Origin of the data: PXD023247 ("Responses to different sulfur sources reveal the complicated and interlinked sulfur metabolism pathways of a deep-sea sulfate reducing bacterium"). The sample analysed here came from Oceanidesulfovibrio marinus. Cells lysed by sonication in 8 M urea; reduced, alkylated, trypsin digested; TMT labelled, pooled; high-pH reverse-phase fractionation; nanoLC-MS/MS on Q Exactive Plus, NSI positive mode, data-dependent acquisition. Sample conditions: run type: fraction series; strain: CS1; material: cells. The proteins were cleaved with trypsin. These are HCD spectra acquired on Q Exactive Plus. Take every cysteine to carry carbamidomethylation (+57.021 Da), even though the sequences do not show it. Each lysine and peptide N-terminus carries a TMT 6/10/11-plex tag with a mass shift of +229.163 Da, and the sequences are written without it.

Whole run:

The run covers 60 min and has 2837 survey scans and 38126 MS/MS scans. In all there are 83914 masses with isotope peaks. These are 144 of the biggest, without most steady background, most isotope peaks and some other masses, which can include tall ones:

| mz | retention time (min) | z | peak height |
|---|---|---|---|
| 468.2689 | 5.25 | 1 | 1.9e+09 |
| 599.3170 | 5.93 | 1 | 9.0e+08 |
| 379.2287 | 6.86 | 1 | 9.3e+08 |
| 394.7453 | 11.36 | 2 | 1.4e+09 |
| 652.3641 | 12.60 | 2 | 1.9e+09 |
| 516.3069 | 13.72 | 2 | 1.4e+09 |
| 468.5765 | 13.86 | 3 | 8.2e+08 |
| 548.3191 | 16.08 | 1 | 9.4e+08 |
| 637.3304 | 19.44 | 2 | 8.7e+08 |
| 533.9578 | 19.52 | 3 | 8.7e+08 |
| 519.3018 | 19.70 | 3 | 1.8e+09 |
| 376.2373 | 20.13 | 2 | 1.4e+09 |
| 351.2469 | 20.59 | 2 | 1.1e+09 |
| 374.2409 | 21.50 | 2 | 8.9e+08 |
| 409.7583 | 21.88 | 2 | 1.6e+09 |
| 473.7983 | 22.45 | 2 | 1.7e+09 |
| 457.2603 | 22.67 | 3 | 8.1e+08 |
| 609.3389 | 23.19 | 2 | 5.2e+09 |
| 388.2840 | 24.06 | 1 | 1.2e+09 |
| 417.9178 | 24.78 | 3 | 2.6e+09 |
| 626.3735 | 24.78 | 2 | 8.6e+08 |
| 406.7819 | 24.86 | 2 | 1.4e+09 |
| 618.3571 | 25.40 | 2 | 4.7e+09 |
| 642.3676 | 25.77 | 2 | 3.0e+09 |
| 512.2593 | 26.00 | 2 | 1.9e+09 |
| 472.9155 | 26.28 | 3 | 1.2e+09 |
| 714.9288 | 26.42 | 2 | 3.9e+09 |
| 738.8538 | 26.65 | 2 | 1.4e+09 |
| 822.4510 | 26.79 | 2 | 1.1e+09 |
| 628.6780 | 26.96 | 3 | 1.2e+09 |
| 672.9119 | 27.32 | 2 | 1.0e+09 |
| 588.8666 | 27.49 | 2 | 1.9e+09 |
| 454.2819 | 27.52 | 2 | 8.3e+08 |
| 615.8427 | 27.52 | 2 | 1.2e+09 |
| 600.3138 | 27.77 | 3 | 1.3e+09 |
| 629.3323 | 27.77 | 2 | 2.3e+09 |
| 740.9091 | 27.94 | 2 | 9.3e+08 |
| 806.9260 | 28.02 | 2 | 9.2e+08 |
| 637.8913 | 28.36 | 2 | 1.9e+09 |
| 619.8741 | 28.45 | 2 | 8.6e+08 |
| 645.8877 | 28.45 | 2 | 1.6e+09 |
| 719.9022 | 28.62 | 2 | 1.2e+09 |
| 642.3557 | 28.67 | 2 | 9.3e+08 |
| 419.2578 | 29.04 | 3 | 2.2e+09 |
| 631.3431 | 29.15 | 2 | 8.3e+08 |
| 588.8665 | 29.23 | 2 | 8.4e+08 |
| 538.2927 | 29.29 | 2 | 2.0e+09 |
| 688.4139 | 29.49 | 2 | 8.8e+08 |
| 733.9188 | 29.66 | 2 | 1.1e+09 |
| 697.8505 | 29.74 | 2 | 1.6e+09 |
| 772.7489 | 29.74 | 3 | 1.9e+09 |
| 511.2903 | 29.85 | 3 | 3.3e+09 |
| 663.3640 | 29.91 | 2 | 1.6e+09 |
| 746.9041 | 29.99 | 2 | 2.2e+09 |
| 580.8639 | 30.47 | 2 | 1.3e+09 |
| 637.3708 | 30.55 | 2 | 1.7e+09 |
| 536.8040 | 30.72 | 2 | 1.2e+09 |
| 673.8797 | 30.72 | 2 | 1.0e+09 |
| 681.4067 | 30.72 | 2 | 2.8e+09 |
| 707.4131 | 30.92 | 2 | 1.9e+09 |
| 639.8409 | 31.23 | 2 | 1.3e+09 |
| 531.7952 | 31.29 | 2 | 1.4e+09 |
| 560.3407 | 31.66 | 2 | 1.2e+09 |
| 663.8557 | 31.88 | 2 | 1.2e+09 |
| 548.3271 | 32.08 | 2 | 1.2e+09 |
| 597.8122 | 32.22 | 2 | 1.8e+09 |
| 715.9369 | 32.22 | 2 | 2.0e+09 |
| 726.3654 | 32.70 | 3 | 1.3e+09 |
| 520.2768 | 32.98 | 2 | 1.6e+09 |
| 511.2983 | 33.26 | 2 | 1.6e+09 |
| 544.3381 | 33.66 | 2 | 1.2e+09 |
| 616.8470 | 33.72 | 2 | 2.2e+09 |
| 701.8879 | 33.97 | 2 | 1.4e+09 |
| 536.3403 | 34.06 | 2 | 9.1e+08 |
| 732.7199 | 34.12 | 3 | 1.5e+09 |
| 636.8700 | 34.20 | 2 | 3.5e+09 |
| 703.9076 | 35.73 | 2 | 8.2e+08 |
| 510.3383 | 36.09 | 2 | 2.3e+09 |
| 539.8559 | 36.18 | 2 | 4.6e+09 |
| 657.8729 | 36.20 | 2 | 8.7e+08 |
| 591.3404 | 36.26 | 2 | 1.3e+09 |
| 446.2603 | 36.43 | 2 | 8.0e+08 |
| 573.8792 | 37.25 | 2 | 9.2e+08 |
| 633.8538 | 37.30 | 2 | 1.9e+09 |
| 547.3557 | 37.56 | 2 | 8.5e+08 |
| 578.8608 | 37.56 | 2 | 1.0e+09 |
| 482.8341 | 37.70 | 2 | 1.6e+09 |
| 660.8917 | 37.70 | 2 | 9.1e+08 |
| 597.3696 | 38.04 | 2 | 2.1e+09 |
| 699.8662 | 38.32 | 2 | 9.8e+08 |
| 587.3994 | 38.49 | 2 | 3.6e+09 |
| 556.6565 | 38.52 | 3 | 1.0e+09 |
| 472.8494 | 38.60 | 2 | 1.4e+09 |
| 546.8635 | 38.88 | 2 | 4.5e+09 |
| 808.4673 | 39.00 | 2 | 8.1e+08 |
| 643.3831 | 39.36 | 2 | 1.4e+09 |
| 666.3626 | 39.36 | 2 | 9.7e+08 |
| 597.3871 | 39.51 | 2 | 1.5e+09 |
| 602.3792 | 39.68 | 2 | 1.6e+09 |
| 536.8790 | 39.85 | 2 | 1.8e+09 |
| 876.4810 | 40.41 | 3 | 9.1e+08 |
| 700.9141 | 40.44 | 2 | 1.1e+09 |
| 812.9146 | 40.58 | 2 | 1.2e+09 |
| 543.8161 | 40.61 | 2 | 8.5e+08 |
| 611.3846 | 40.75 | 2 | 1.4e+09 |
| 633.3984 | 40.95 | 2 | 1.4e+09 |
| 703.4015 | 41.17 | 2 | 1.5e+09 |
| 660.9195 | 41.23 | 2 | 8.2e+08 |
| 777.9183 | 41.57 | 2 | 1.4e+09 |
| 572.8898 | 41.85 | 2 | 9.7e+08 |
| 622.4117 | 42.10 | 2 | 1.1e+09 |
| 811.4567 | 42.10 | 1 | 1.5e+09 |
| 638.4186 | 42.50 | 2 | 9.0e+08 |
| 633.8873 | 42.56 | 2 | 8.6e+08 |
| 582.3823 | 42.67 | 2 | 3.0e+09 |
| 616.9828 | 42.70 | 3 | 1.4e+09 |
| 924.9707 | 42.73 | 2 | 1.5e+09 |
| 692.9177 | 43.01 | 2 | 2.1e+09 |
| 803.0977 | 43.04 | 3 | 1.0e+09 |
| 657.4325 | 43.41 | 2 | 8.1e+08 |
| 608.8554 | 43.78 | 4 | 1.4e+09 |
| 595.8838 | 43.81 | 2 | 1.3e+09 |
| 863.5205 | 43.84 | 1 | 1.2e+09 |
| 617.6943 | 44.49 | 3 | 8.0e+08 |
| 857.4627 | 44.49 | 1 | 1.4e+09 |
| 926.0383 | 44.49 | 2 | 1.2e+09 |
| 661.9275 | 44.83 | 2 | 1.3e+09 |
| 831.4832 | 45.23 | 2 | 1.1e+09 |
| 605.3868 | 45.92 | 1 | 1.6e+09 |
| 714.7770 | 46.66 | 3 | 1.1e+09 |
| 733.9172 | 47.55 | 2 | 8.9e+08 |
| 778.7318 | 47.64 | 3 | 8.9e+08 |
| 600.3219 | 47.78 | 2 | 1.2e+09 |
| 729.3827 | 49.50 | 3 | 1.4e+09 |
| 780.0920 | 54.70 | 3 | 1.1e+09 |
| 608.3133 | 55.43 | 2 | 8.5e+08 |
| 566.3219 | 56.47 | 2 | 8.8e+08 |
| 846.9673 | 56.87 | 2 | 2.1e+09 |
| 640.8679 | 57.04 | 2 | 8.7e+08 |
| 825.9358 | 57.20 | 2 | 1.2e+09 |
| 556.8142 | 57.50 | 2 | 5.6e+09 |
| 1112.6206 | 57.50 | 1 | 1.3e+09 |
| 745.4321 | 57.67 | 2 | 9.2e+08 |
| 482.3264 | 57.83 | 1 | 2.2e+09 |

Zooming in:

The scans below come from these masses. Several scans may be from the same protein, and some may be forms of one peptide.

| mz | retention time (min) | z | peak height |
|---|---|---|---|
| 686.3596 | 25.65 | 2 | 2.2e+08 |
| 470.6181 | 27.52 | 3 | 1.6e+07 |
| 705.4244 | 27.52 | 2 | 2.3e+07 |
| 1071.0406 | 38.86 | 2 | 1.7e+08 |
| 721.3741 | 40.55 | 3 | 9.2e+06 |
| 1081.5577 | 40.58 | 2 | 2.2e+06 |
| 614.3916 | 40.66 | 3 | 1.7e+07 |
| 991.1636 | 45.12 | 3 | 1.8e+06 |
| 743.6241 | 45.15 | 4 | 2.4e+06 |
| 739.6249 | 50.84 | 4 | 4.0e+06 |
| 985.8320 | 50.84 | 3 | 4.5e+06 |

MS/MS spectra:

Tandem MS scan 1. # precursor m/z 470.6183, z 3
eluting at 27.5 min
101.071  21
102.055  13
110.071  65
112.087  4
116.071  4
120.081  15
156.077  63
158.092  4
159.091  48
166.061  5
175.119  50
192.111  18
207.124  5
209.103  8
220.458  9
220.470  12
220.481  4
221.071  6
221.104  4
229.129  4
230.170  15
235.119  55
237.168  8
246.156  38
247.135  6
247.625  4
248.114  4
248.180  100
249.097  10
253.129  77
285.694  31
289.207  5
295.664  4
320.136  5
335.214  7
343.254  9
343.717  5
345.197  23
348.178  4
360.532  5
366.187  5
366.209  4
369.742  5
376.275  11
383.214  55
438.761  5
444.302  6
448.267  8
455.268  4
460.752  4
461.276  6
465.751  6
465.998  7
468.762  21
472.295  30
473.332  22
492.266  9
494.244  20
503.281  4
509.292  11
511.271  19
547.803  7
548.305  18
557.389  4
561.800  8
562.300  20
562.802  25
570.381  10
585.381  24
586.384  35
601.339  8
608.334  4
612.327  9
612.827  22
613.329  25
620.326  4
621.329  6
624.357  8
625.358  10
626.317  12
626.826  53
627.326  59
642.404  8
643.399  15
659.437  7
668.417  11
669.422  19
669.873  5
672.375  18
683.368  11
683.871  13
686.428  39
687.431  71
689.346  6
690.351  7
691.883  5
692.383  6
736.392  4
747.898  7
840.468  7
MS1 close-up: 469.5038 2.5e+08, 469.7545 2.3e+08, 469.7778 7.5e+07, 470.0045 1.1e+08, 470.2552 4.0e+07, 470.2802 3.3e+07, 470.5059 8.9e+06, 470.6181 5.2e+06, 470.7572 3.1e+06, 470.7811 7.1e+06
Plausible peptides: {"LEEAPAPPK": "high"}
From: General secretion pathway protein GspE (DQK91_08705, A0A6P1ZHJ6)
Annotated peaks:
ion	m/z
immonium E	102.055
intact tag	230.170
y2 2+	237.168
y3 2+	285.694
b1	343.254
y5 2+	369.742
y1	376.275
a2	444.302
b2	472.295
y2	473.332
y3	570.381
b3	601.339
b4	672.375
b6	840.468

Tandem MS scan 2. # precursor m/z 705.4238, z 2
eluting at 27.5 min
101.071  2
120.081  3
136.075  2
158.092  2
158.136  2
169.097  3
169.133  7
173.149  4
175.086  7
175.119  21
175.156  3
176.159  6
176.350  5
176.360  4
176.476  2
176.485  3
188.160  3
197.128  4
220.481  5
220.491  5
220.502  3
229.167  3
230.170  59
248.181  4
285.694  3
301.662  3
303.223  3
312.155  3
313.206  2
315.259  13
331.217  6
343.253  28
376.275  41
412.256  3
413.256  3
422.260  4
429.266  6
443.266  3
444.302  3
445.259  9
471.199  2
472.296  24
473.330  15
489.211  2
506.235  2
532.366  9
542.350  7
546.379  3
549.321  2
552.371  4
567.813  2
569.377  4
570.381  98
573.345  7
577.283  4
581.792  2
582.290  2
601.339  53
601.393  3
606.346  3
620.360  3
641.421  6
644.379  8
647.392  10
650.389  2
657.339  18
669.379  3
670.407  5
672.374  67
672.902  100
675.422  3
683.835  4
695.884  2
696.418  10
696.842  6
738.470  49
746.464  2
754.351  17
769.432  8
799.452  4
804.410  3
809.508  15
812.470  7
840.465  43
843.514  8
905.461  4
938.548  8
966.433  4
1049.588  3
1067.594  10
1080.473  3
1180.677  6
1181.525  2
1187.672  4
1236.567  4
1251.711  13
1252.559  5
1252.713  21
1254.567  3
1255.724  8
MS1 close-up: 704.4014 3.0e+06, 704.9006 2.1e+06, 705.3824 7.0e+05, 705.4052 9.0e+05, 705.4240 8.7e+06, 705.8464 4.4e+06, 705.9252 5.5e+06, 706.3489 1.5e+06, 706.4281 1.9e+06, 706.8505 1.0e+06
Same neutral mass as scan 1, in a different charge state and at about the same time. Shared peaks include that scan's b1, b2, b3, b4, b6, y1, y2 and y3.
Plausible peptides: {"LEEAPAPPK": "very high"}
From: General secretion pathway protein GspE (DQK91_08705, A0A6P1ZHJ6)
Annotated peaks:
ion	m/z
int. AP	169.097
intact tag	230.170
a1	315.259
b1	343.253
y1	376.275
a2	444.302
b2	472.296
y2	473.330
y3-H2O	552.371
y3	570.381
a3	573.345
b3	601.339
y4	641.421
a4	644.379
b4	672.374
p-H2O 2+	696.418
y5	738.470
b5	769.432
y6	809.508
a6	812.470
b6	840.465
y7	938.548
y8-H2O	1049.588
y8	1067.594

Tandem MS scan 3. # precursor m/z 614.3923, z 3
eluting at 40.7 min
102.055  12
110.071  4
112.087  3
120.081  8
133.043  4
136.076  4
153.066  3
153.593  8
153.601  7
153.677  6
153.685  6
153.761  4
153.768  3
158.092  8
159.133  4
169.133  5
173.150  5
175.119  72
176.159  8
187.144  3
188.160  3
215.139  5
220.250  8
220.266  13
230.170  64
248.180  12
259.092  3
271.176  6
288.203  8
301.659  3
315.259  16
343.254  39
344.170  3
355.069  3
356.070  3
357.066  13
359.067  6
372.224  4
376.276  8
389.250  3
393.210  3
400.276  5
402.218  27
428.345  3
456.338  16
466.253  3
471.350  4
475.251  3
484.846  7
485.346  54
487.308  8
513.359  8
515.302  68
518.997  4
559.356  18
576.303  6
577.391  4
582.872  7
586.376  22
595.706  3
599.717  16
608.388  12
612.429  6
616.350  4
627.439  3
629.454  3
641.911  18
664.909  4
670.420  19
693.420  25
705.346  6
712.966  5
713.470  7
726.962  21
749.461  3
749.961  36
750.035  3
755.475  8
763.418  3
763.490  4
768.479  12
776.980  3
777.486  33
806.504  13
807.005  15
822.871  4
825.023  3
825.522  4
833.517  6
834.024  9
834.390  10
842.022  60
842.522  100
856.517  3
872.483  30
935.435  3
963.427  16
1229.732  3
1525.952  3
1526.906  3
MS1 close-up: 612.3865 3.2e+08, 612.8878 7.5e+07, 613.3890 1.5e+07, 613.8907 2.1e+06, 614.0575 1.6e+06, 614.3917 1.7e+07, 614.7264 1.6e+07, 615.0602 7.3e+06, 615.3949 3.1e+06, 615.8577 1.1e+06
Plausible peptides: {"ILGVKPSEGLTIR": "very high"}
From: General secretion pathway protein GspE (DQK91_08705, A0A6P1ZHJ6)
Annotated peaks:
ion	m/z
immonium E	102.055
immonium R-NH3	112.087
y1-NH3	158.092
y1	175.119
int. LT-CO	187.144
int. LT	215.139
intact tag	230.170
y2-NH3	271.176
y2	288.203
a1	315.259
b1	343.254
y3-NH3	372.224
y3	389.250
a2	428.345
b2	456.338
b5 2+	485.346
b3	513.359
y5	559.356
b7 2+	577.391
p-H2O 3+	608.388
b4	612.429
int. LGVK	627.439
b8 2+	641.911
y10 2+	664.909
b9 2+	670.420
y11 2+	693.420
b10 2+	726.962
y12 2+	749.961
b11-H2O 2+	768.479
b11 2+	777.486
b12-H2O 2+	825.023
b12-NH3 2+	825.522
b12 2+	834.024
y8	872.483
y9	1229.732

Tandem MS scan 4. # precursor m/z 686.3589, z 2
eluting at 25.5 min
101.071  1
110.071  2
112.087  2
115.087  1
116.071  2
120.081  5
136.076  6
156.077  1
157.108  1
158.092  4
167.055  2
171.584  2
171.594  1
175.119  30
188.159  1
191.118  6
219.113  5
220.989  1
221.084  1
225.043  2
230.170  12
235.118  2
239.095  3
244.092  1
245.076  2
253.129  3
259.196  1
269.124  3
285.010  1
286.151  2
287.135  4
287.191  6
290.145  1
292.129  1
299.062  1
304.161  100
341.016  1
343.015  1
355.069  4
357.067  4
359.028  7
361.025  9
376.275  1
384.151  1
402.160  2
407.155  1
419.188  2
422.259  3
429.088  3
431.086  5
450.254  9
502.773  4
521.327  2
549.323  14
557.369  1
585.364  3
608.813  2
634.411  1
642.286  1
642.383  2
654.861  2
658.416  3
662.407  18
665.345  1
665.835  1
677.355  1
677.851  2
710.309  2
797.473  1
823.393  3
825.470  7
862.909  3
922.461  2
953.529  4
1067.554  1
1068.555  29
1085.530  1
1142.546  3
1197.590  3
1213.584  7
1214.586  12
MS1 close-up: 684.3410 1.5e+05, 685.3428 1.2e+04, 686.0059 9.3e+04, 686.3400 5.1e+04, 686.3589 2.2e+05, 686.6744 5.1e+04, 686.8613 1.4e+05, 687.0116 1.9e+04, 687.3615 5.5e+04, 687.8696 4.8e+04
Plausible peptides: {"GYVLYQDER": "very high"}
From: Uncharacterized protein (DQK91_03085, A0A6P1ZJE1)
Annotated peaks:
ion	m/z
immonium Q	101.071
immonium R-NH3	112.087
immonium Y	136.076
y1-H2O	157.108
y1-NH3	158.092
y1	175.119
intact tag	230.170
int. QD	244.092
int. DE	245.076
a1	259.196
y2-H2O	286.151
y2-NH3	287.135
b1	287.191
int. YQ	292.129
y2	304.161
y3-NH3	402.160
int. YQD	407.155
y3	419.188
a2	422.259
b2	450.254
a3	521.327
b3	549.323
a4	634.411
b4	662.407
p-H2O 2+	677.355
p-NH3 2+	677.851
y5	710.309
a5	797.473
y6	823.393
b5	825.470
y7	922.461
b6	953.529
b7	1068.555
y8	1085.530
b8	1197.590

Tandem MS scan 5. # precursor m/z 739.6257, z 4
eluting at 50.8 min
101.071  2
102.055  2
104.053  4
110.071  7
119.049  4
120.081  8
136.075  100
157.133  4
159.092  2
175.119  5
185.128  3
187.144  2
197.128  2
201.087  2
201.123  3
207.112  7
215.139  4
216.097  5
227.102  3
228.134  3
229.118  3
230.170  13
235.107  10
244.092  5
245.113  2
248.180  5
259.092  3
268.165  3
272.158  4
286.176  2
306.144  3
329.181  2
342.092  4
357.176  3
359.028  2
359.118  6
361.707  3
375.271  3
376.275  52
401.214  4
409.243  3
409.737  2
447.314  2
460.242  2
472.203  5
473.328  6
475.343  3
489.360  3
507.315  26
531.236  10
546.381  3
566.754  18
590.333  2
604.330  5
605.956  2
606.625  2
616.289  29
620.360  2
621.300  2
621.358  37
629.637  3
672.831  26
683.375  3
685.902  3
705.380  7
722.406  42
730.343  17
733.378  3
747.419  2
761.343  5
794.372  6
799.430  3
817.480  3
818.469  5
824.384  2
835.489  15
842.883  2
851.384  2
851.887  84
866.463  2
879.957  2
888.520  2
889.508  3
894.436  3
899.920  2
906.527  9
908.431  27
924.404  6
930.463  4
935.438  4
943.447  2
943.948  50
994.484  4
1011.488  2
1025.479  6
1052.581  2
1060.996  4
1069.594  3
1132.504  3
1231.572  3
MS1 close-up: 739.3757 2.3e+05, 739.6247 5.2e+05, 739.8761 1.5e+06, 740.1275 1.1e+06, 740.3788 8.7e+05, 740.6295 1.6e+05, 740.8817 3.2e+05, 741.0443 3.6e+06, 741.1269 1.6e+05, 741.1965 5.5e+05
Plausible peptides: {"ANCGEYHAVIDQDLAYALTNMK": "very high"}
From: Uncharacterized protein (DQK91_03085, A0A6P1ZJE1)
Annotated peaks:
ion	m/z
immonium Q	101.071
immonium E	102.055
immonium M	104.053
immonium H	110.071
immonium Y	136.075
int. LA-CO	157.133
int. LA	185.128
int. LT-CO	187.144
int. LT-H2O	197.128
int. ID-CO	201.123
int. AY-CO	207.112
int. LT	215.139
int. TN	216.097
int. ID	229.118
intact tag	230.170
int. AY	235.107
int. DQ	244.092
int. ALT-H2O	268.165
int. ALT	286.176
int. AYA	306.144
int. LTN	329.181
int. IDQ	357.176
int. DQD	359.118
y4 2+	361.707
y1	376.275
y5-H2O 2+	409.243
y5-NH3 2+	409.737
int. IDQD	472.203
y2	507.315
b7 2+	531.236
b8 2+	566.754
y3-NH3	604.330
b9 2+	616.289
y3	621.358
b10 2+	672.831
y4-NH3	705.380
y4	722.406
b11 2+	730.343
b5	761.343
b12 2+	794.372
y5-H2O	817.480
y5-NH3	818.469
y5	835.489
b13-H2O 2+	842.883
b13 2+	851.887
y6-H2O	888.520
y6-NH3	889.508
b14-NH3 2+	899.920
y6	906.527
b14 2+	908.431
b6	924.404
b15-NH3 2+	935.438
b15 2+	943.948
b16 2+	1025.479
b17 2+	1060.996
y7	1069.594
b8	1132.504
b9	1231.572

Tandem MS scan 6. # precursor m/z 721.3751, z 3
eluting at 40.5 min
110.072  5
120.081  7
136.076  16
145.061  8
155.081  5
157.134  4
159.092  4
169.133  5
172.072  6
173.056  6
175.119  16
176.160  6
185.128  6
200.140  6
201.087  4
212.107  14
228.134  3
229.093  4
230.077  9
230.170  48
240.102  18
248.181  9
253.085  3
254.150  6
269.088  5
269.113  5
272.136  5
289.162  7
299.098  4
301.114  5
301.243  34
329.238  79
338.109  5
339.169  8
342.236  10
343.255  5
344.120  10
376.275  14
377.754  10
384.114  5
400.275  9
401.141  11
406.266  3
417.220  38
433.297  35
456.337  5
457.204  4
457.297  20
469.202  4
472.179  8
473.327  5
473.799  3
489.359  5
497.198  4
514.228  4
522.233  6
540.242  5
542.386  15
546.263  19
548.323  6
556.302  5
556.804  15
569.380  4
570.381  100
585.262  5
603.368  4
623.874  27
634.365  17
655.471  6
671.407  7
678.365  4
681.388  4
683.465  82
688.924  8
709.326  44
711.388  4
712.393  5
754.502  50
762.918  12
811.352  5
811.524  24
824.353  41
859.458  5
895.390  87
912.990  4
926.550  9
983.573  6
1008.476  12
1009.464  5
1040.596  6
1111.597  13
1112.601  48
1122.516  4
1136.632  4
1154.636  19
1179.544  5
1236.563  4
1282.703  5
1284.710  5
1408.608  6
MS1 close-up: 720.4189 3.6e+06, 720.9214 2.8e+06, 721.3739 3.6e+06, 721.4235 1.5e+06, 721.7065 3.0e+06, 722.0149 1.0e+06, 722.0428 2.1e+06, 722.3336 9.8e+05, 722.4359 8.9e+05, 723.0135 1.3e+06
Plausible peptides: {"GIGIIAGN(deam)GGNIADYEGANR": "very high"}
From: Iron-containing alcohol dehydrogenase (E8L03_11985, A0ABX6NHB5)
Annotated peaks:
ion	m/z
immonium Y	136.076
int. GN(deam)-CO	145.061
int. IA-CO	157.134
int. GN	172.072
int. GN(deam)	173.056
y1	175.119
int. IA	185.128
int. NI-CO	200.140
int. NI	228.134
int. GGN	229.093
int. GN(deam)G	230.077
intact tag	230.170
y2-NH3	272.136
y2	289.162
int. AGN(deam)G	301.114
int. N(deam)GGN	344.120
b2	400.275
y4	417.220
b3	457.297
a4	542.386
y5	546.263
b4	570.381
a5	655.471
b5	683.465
y6	709.326
b6	754.502
b7	811.524
y7	824.353
y8	895.390
b8	926.550
b9	983.573
y9	1008.476
b10	1040.596
y10	1122.516
b11-H2O	1136.632
b11	1154.636
y11	1179.544
y12	1236.563
y14	1408.608

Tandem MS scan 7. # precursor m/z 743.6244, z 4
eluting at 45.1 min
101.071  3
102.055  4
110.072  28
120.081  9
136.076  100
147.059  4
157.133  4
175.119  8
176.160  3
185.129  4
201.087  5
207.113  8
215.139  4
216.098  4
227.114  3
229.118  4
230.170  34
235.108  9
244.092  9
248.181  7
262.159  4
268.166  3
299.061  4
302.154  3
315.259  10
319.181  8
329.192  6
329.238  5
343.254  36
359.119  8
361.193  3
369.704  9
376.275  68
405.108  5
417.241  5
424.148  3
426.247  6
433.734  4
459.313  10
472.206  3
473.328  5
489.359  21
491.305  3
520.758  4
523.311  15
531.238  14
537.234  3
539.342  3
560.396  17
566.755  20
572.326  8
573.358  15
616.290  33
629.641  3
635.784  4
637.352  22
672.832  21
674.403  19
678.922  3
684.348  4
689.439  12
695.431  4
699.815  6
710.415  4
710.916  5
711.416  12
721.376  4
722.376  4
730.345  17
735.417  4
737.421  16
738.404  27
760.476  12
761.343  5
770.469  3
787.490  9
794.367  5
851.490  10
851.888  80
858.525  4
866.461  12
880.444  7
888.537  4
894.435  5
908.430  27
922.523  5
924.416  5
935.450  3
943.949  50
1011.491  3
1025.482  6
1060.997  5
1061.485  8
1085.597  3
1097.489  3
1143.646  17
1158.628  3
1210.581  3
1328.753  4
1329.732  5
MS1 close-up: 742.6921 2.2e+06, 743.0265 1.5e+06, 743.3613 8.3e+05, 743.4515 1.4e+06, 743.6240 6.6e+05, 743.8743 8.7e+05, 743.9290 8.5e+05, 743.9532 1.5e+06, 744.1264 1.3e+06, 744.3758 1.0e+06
Against scan 5, the neutral mass is about 15.99 Da heavier. The peaks in common include scan 5's b11 2+, b12 2+, b13 2+, b14 2+, b15 2+, b16 2+, b17 2+ and y1. Shifted by that mass, divided by the ion's charge: scan 5's y2 to 523.311, y3 to 637.352, y4 to 738.404, y4 2+ to 369.704, y5 to 851.490.
Plausible peptides: {"ANCGEYHAVIDQDLAYALTNM(ox)K": "very high"}
From: Uncharacterized protein (DQK91_03085, A0A6P1ZJE1)
Annotated peaks:
ion	m/z
immonium Q	101.071
immonium E	102.055
immonium H	110.072
immonium Y	136.076
int. LA-CO	157.133
int. LA	185.129
int. AY-CO	207.113
int. LT	215.139
int. TN	216.098
int. ID	229.118
intact tag	230.170
int. AY	235.108
int. DQ	244.092
y2 2+	262.159
y3 2+	319.181
int. DQD	359.119
y4-NH3 2+	361.193
y4 2+	369.704
y1	376.275
y5-H2O 2+	417.241
y5 2+	426.247
y2-CH4SO	459.313
int. IDQD	472.206
y2	523.311
b7 2+	531.238
b8 2+	566.755
y3-CH4SO	573.358
b9 2+	616.290
y3	637.352
b10 2+	672.832
y4-CH4SO	674.403
y4-NH3	721.376
b11 2+	730.345
y4	738.404
b5	761.343
y5-CH4SO	787.490
b12 2+	794.367
y5	851.490
b13 2+	851.888
y6-CH4SO	858.525
b14 2+	908.430
y6	922.523
b6	924.416
b15 2+	943.949
b16 2+	1025.482
b17 2+	1060.997

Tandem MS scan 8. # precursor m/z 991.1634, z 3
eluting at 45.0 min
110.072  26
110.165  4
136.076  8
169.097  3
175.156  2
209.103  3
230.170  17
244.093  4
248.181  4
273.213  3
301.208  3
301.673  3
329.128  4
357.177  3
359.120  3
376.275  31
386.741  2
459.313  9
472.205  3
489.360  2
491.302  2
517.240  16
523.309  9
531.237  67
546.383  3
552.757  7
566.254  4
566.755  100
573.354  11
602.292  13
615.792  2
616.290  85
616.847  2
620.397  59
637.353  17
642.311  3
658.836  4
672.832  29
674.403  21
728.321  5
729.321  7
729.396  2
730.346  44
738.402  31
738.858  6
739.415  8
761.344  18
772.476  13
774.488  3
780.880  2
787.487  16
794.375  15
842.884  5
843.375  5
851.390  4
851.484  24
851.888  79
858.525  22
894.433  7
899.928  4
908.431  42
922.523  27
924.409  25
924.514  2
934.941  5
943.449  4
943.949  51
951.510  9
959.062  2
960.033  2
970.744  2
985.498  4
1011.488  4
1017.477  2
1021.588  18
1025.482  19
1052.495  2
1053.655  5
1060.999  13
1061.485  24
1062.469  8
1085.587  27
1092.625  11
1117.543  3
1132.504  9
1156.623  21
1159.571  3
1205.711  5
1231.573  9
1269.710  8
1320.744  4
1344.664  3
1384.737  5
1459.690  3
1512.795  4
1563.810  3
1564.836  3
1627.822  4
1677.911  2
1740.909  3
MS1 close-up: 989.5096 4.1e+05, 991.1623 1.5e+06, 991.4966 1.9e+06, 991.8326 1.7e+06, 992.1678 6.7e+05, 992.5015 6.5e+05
Same neutral mass as scan 7, at another charge and at about the same time. The peaks in common include scan 7's b16 2+, b17 2+, y1, y2, y3, y4, y5 and y6.
Plausible peptides: {"ANCGEYHAVIDQDLAYALTNM(ox)K": "very high"}
From: Uncharacterized protein (DQK91_03085, A0A6P1ZJE1)
Annotated peaks:
ion	m/z
immonium H	110.072
immonium Y	136.076
int. HA	209.103
intact tag	230.170
int. DQ	244.093
a1	273.213
b1	301.208
int. IDQ	357.177
int. DQD	359.120
y1	376.275
y2-CH4SO	459.313
int. IDQD	472.205
y2	523.309
b7 2+	531.237
b8 2+	566.755
y3-CH4SO	573.354
b9 2+	616.290
y3	637.353
b10 2+	672.832
y4-CH4SO	674.403
b11 2+	730.346
y4	738.402
b5	761.344
y5-CH4SO	787.487
b12 2+	794.375
b13-H2O 2+	842.884
b13-NH3 2+	843.375
y5	851.484
b13 2+	851.888
y6-CH4SO	858.525
b14 2+	908.431
y6	922.523
b6	924.409
b15-H2O 2+	934.941
b15 2+	943.949
y7-CH4SO	1021.588
b16 2+	1025.482
b17-NH3 2+	1052.495
b17 2+	1060.999
y7	1085.587
y8-CH4SO	1092.625
b18 2+	1117.543
b8	1132.504
y8	1156.623
y9-CH4SO	1205.711
b9	1231.573
y9	1269.710
y10-CH4SO	1320.744
b10	1344.664
y10	1384.737
b11	1459.690
y11	1512.795
y12	1627.822
y13	1740.909

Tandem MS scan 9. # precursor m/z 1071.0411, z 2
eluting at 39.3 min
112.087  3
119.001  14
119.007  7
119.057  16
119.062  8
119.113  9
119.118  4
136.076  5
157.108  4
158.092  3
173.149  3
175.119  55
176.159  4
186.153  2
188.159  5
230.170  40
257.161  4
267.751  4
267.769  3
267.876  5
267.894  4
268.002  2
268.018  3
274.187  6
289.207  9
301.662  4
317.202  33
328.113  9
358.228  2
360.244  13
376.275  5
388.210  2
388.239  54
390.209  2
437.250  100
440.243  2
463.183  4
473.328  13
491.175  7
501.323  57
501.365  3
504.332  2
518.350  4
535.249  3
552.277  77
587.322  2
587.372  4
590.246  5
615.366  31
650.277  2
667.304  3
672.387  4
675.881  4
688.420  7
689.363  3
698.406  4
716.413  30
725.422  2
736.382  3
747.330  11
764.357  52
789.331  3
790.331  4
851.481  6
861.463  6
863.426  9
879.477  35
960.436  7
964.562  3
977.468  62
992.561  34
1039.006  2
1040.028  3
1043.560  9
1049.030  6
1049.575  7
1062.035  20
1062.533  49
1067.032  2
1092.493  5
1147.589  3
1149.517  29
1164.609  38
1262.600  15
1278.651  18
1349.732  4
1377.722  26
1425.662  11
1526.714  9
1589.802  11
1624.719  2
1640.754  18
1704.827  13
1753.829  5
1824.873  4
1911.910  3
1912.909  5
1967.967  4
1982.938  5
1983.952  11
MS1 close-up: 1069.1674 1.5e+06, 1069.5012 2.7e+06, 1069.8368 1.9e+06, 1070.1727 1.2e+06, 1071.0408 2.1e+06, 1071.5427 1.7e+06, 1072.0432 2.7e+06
Plausible peptides: no confident match

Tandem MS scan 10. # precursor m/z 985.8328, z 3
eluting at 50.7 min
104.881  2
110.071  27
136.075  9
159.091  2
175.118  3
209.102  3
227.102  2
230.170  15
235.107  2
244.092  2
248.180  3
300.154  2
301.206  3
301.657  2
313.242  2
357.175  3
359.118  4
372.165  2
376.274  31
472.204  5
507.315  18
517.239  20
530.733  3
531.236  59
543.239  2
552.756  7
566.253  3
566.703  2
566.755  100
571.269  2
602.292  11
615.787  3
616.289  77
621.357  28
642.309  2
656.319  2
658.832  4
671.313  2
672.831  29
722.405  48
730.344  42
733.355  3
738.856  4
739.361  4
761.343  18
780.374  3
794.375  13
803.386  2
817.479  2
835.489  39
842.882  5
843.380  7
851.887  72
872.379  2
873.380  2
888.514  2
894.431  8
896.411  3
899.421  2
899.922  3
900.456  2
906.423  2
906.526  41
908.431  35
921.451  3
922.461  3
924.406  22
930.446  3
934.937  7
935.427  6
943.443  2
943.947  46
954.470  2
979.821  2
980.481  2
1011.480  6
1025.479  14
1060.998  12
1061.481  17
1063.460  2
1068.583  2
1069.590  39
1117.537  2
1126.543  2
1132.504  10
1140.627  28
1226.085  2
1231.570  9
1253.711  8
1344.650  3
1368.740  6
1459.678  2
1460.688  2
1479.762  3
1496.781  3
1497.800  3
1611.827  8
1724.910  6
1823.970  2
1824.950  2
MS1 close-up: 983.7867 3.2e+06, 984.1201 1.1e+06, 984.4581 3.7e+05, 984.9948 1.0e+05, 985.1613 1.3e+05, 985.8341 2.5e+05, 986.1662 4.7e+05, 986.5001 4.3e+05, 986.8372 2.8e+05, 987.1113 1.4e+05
The same neutral mass as scan 5, in a different charge state and at about the same time. The peaks in common include that scan's b17 2+, y1, y2, y3, y4, y5, y6 and y7.
Plausible peptides: {"ANCGEYHAVIDQDLAYALTNMK": "very high"}
From: Uncharacterized protein (DQK91_03085, A0A6P1ZJE1)
Annotated peaks:
ion	m/z
immonium H	110.071
immonium Y	136.075
int. HA	209.102
intact tag	230.170
int. AY	235.107
int. DQ	244.092
int. DLA	300.154
b1	301.206
int. IDQ	357.175
int. DQD	359.118
int. YHA	372.165
y1	376.274
int. IDQD	472.204
y2	507.315
b7 2+	531.236
b8 2+	566.755
b9 2+	616.289
y3	621.357
b10 2+	672.831
y4	722.405
b11 2+	730.344
b5	761.343
b12 2+	794.375
y5-H2O	817.479
y5	835.489
b13-H2O 2+	842.882
b13-NH3 2+	843.380
b13 2+	851.887
y6-H2O	888.514
a6	896.411
b14-H2O 2+	899.421
b14-NH3 2+	899.922
y6	906.526
b14 2+	908.431
b6	924.406
b15-H2O 2+	934.937
b15-NH3 2+	935.427
b15 2+	943.947
p-H2O 3+	979.821
b16 2+	1025.479
b17 2+	1060.998
y7	1069.590
b18 2+	1117.537
b8	1132.504
y8	1140.627
b9	1231.570
y9	1253.711
b10	1344.650
y10	1368.740
b11	1459.678
b11 M+1	1460.688
y11-NH3	1479.762
y12	1611.827
y13	1724.910
y14	1823.970

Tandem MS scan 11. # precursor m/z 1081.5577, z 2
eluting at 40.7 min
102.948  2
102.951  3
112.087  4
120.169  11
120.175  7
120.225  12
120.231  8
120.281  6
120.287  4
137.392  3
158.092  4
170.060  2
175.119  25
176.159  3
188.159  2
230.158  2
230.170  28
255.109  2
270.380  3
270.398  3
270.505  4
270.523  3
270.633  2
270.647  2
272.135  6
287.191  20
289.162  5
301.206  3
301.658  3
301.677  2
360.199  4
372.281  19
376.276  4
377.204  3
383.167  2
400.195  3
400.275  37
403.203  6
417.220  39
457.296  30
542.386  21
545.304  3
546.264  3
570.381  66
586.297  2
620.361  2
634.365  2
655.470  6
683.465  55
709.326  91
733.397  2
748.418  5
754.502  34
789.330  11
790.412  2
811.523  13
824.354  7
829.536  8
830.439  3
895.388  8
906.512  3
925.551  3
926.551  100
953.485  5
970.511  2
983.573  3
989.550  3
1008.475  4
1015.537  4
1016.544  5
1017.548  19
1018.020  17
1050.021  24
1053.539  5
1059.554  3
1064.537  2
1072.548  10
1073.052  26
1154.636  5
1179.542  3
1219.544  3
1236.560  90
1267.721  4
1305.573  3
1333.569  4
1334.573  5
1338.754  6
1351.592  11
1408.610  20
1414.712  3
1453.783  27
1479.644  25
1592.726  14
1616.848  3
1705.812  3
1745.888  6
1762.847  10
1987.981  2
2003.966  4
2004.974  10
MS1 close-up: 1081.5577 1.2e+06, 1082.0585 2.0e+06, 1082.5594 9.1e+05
Same neutral mass as scan 6, at another charge and at about the same time. Shared peaks include scan 6's y5, y6, y7, y8, y9, y11, y12 and y14.
Plausible peptides: {"GIGIIAGN(deam)GGNIADYEGANR": "very high"}
From: Iron-containing alcohol dehydrogenase (E8L03_11985, A0ABX6NHB5)
Annotated peaks:
ion	m/z
immonium R-NH3	112.087
y1-NH3	158.092
y1	175.119
intact tag	230.170
y2-NH3	272.135
b1	287.191
y2	289.162
y3	360.199
a2	372.281
y4-NH3	400.195
b2	400.275
y4	417.220
b3	457.296
a4	542.386
y5	546.264
b4	570.381
a5	655.470
b5	683.465
y6	709.326
b6	754.502
b7	811.523
y7	824.354
y8	895.388
b8	926.551
b9	983.573
y9	1008.475
p-H2O 2+	1072.548
p-H2O 2+ M+1	1073.052
b11	1154.636
y11	1179.542
y12-NH3	1219.544
y12	1236.560
b12	1267.721
y13-H2O	1333.569
y13-H2O M+1	1334.573
b13	1338.754
y13	1351.592
y14	1408.610
b14	1453.783
y15	1479.644
y16	1592.726
b15	1616.848
y17	1705.812
b16	1745.888
y18	1762.847
b19	1987.981

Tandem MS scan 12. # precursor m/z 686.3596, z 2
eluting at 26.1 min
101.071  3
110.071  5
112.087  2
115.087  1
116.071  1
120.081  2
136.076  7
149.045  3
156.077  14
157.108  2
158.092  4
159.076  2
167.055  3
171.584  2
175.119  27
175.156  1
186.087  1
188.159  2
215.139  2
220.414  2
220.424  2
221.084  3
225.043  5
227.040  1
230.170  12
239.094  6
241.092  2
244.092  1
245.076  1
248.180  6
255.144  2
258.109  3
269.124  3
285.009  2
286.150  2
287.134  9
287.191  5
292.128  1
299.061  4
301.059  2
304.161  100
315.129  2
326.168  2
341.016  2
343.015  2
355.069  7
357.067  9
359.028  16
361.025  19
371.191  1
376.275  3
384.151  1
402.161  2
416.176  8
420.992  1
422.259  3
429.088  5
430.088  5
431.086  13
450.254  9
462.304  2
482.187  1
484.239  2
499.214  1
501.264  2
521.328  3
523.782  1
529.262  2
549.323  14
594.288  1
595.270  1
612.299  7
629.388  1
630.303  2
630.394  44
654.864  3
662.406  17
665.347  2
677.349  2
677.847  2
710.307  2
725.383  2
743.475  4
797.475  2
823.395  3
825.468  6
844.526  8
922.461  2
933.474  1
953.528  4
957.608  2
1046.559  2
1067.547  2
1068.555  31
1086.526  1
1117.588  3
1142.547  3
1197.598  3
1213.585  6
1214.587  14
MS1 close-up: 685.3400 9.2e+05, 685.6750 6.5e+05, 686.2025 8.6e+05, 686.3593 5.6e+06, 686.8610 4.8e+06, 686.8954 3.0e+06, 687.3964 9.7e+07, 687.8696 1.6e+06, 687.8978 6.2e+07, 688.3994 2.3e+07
The same precursor as scan 4. Recurring here: that scan's b6, b7, b8, y1, y2, y5, y6 and y7.
Plausible peptides: {"GYVLYQDER": "very high"}
From: Uncharacterized protein (DQK91_03085, A0A6P1ZJE1)
Annotated peaks:
ion	m/z
immonium Q	101.071
immonium R-NH3	112.087
immonium Y	136.076
y1-H2O	157.108
y1-NH3	158.092
y1	175.119
intact tag	230.170
int. QD	244.092
int. DE	245.076
y2-H2O	286.150
y2-NH3	287.134
b1	287.191
int. YQ	292.128
y2	304.161
y3-NH3	402.161
a2	422.259
b2	450.254
a3	521.328
b3	549.323
b4	662.406
p-H2O 2+	677.349
p-NH3 2+	677.847
y5	710.307
a5	797.475
y6	823.395
b5	825.468
y7	922.461
b6	953.528
b7	1068.555
b8	1197.598

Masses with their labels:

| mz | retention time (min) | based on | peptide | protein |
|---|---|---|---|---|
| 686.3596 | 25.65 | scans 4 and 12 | GYVLYQDER | Uncharacterized protein (A0A6P1ZJE1) |
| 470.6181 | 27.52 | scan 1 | LEEAPAPPK | General secretion pathway protein GspE (A0A6P1ZHJ6) |
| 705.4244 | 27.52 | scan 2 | LEEAPAPPK | General secretion pathway protein GspE (A0A6P1ZHJ6) |
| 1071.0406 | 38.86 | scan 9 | not assigned | - |
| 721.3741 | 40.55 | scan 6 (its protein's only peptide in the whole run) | GIGIIAGN(deam)GGNIADYEGANR | Iron-containing alcohol dehydrogenase (A0ABX6NHB5) (rests on one peptide) |
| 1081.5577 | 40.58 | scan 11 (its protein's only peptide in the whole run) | GIGIIAGN(deam)GGNIADYEGANR | Iron-containing alcohol dehydrogenase (A0ABX6NHB5) (rests on one peptide) |
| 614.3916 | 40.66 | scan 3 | ILGVKPSEGLTIR | General secretion pathway protein GspE (A0A6P1ZHJ6) |
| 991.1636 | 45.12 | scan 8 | ANCGEYHAVIDQDLAYALTNM(ox)K | Uncharacterized protein (A0A6P1ZJE1) |
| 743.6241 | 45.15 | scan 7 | ANCGEYHAVIDQDLAYALTNM(ox)K | Uncharacterized protein (A0A6P1ZJE1) |
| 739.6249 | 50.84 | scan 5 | ANCGEYHAVIDQDLAYALTNMK | Uncharacterized protein (A0A6P1ZJE1) |
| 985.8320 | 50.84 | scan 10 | ANCGEYHAVIDQDLAYALTNMK | Uncharacterized protein (A0A6P1ZJE1) |

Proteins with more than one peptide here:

- Scans 1, 2 and 3: 2 peptides of General secretion pathway protein GspE (DQK91_08705, A0A6P1ZHJ6). These scans cover residues 244-252 and 496-508 of its 588 residues.
- Scans 4, 5, 7, 8, 10 and 12: 2 peptides of Uncharacterized protein (DQK91_03085, A0A6P1ZJE1). These scans cover residues 35-43 and 101-122 of its 159 residues.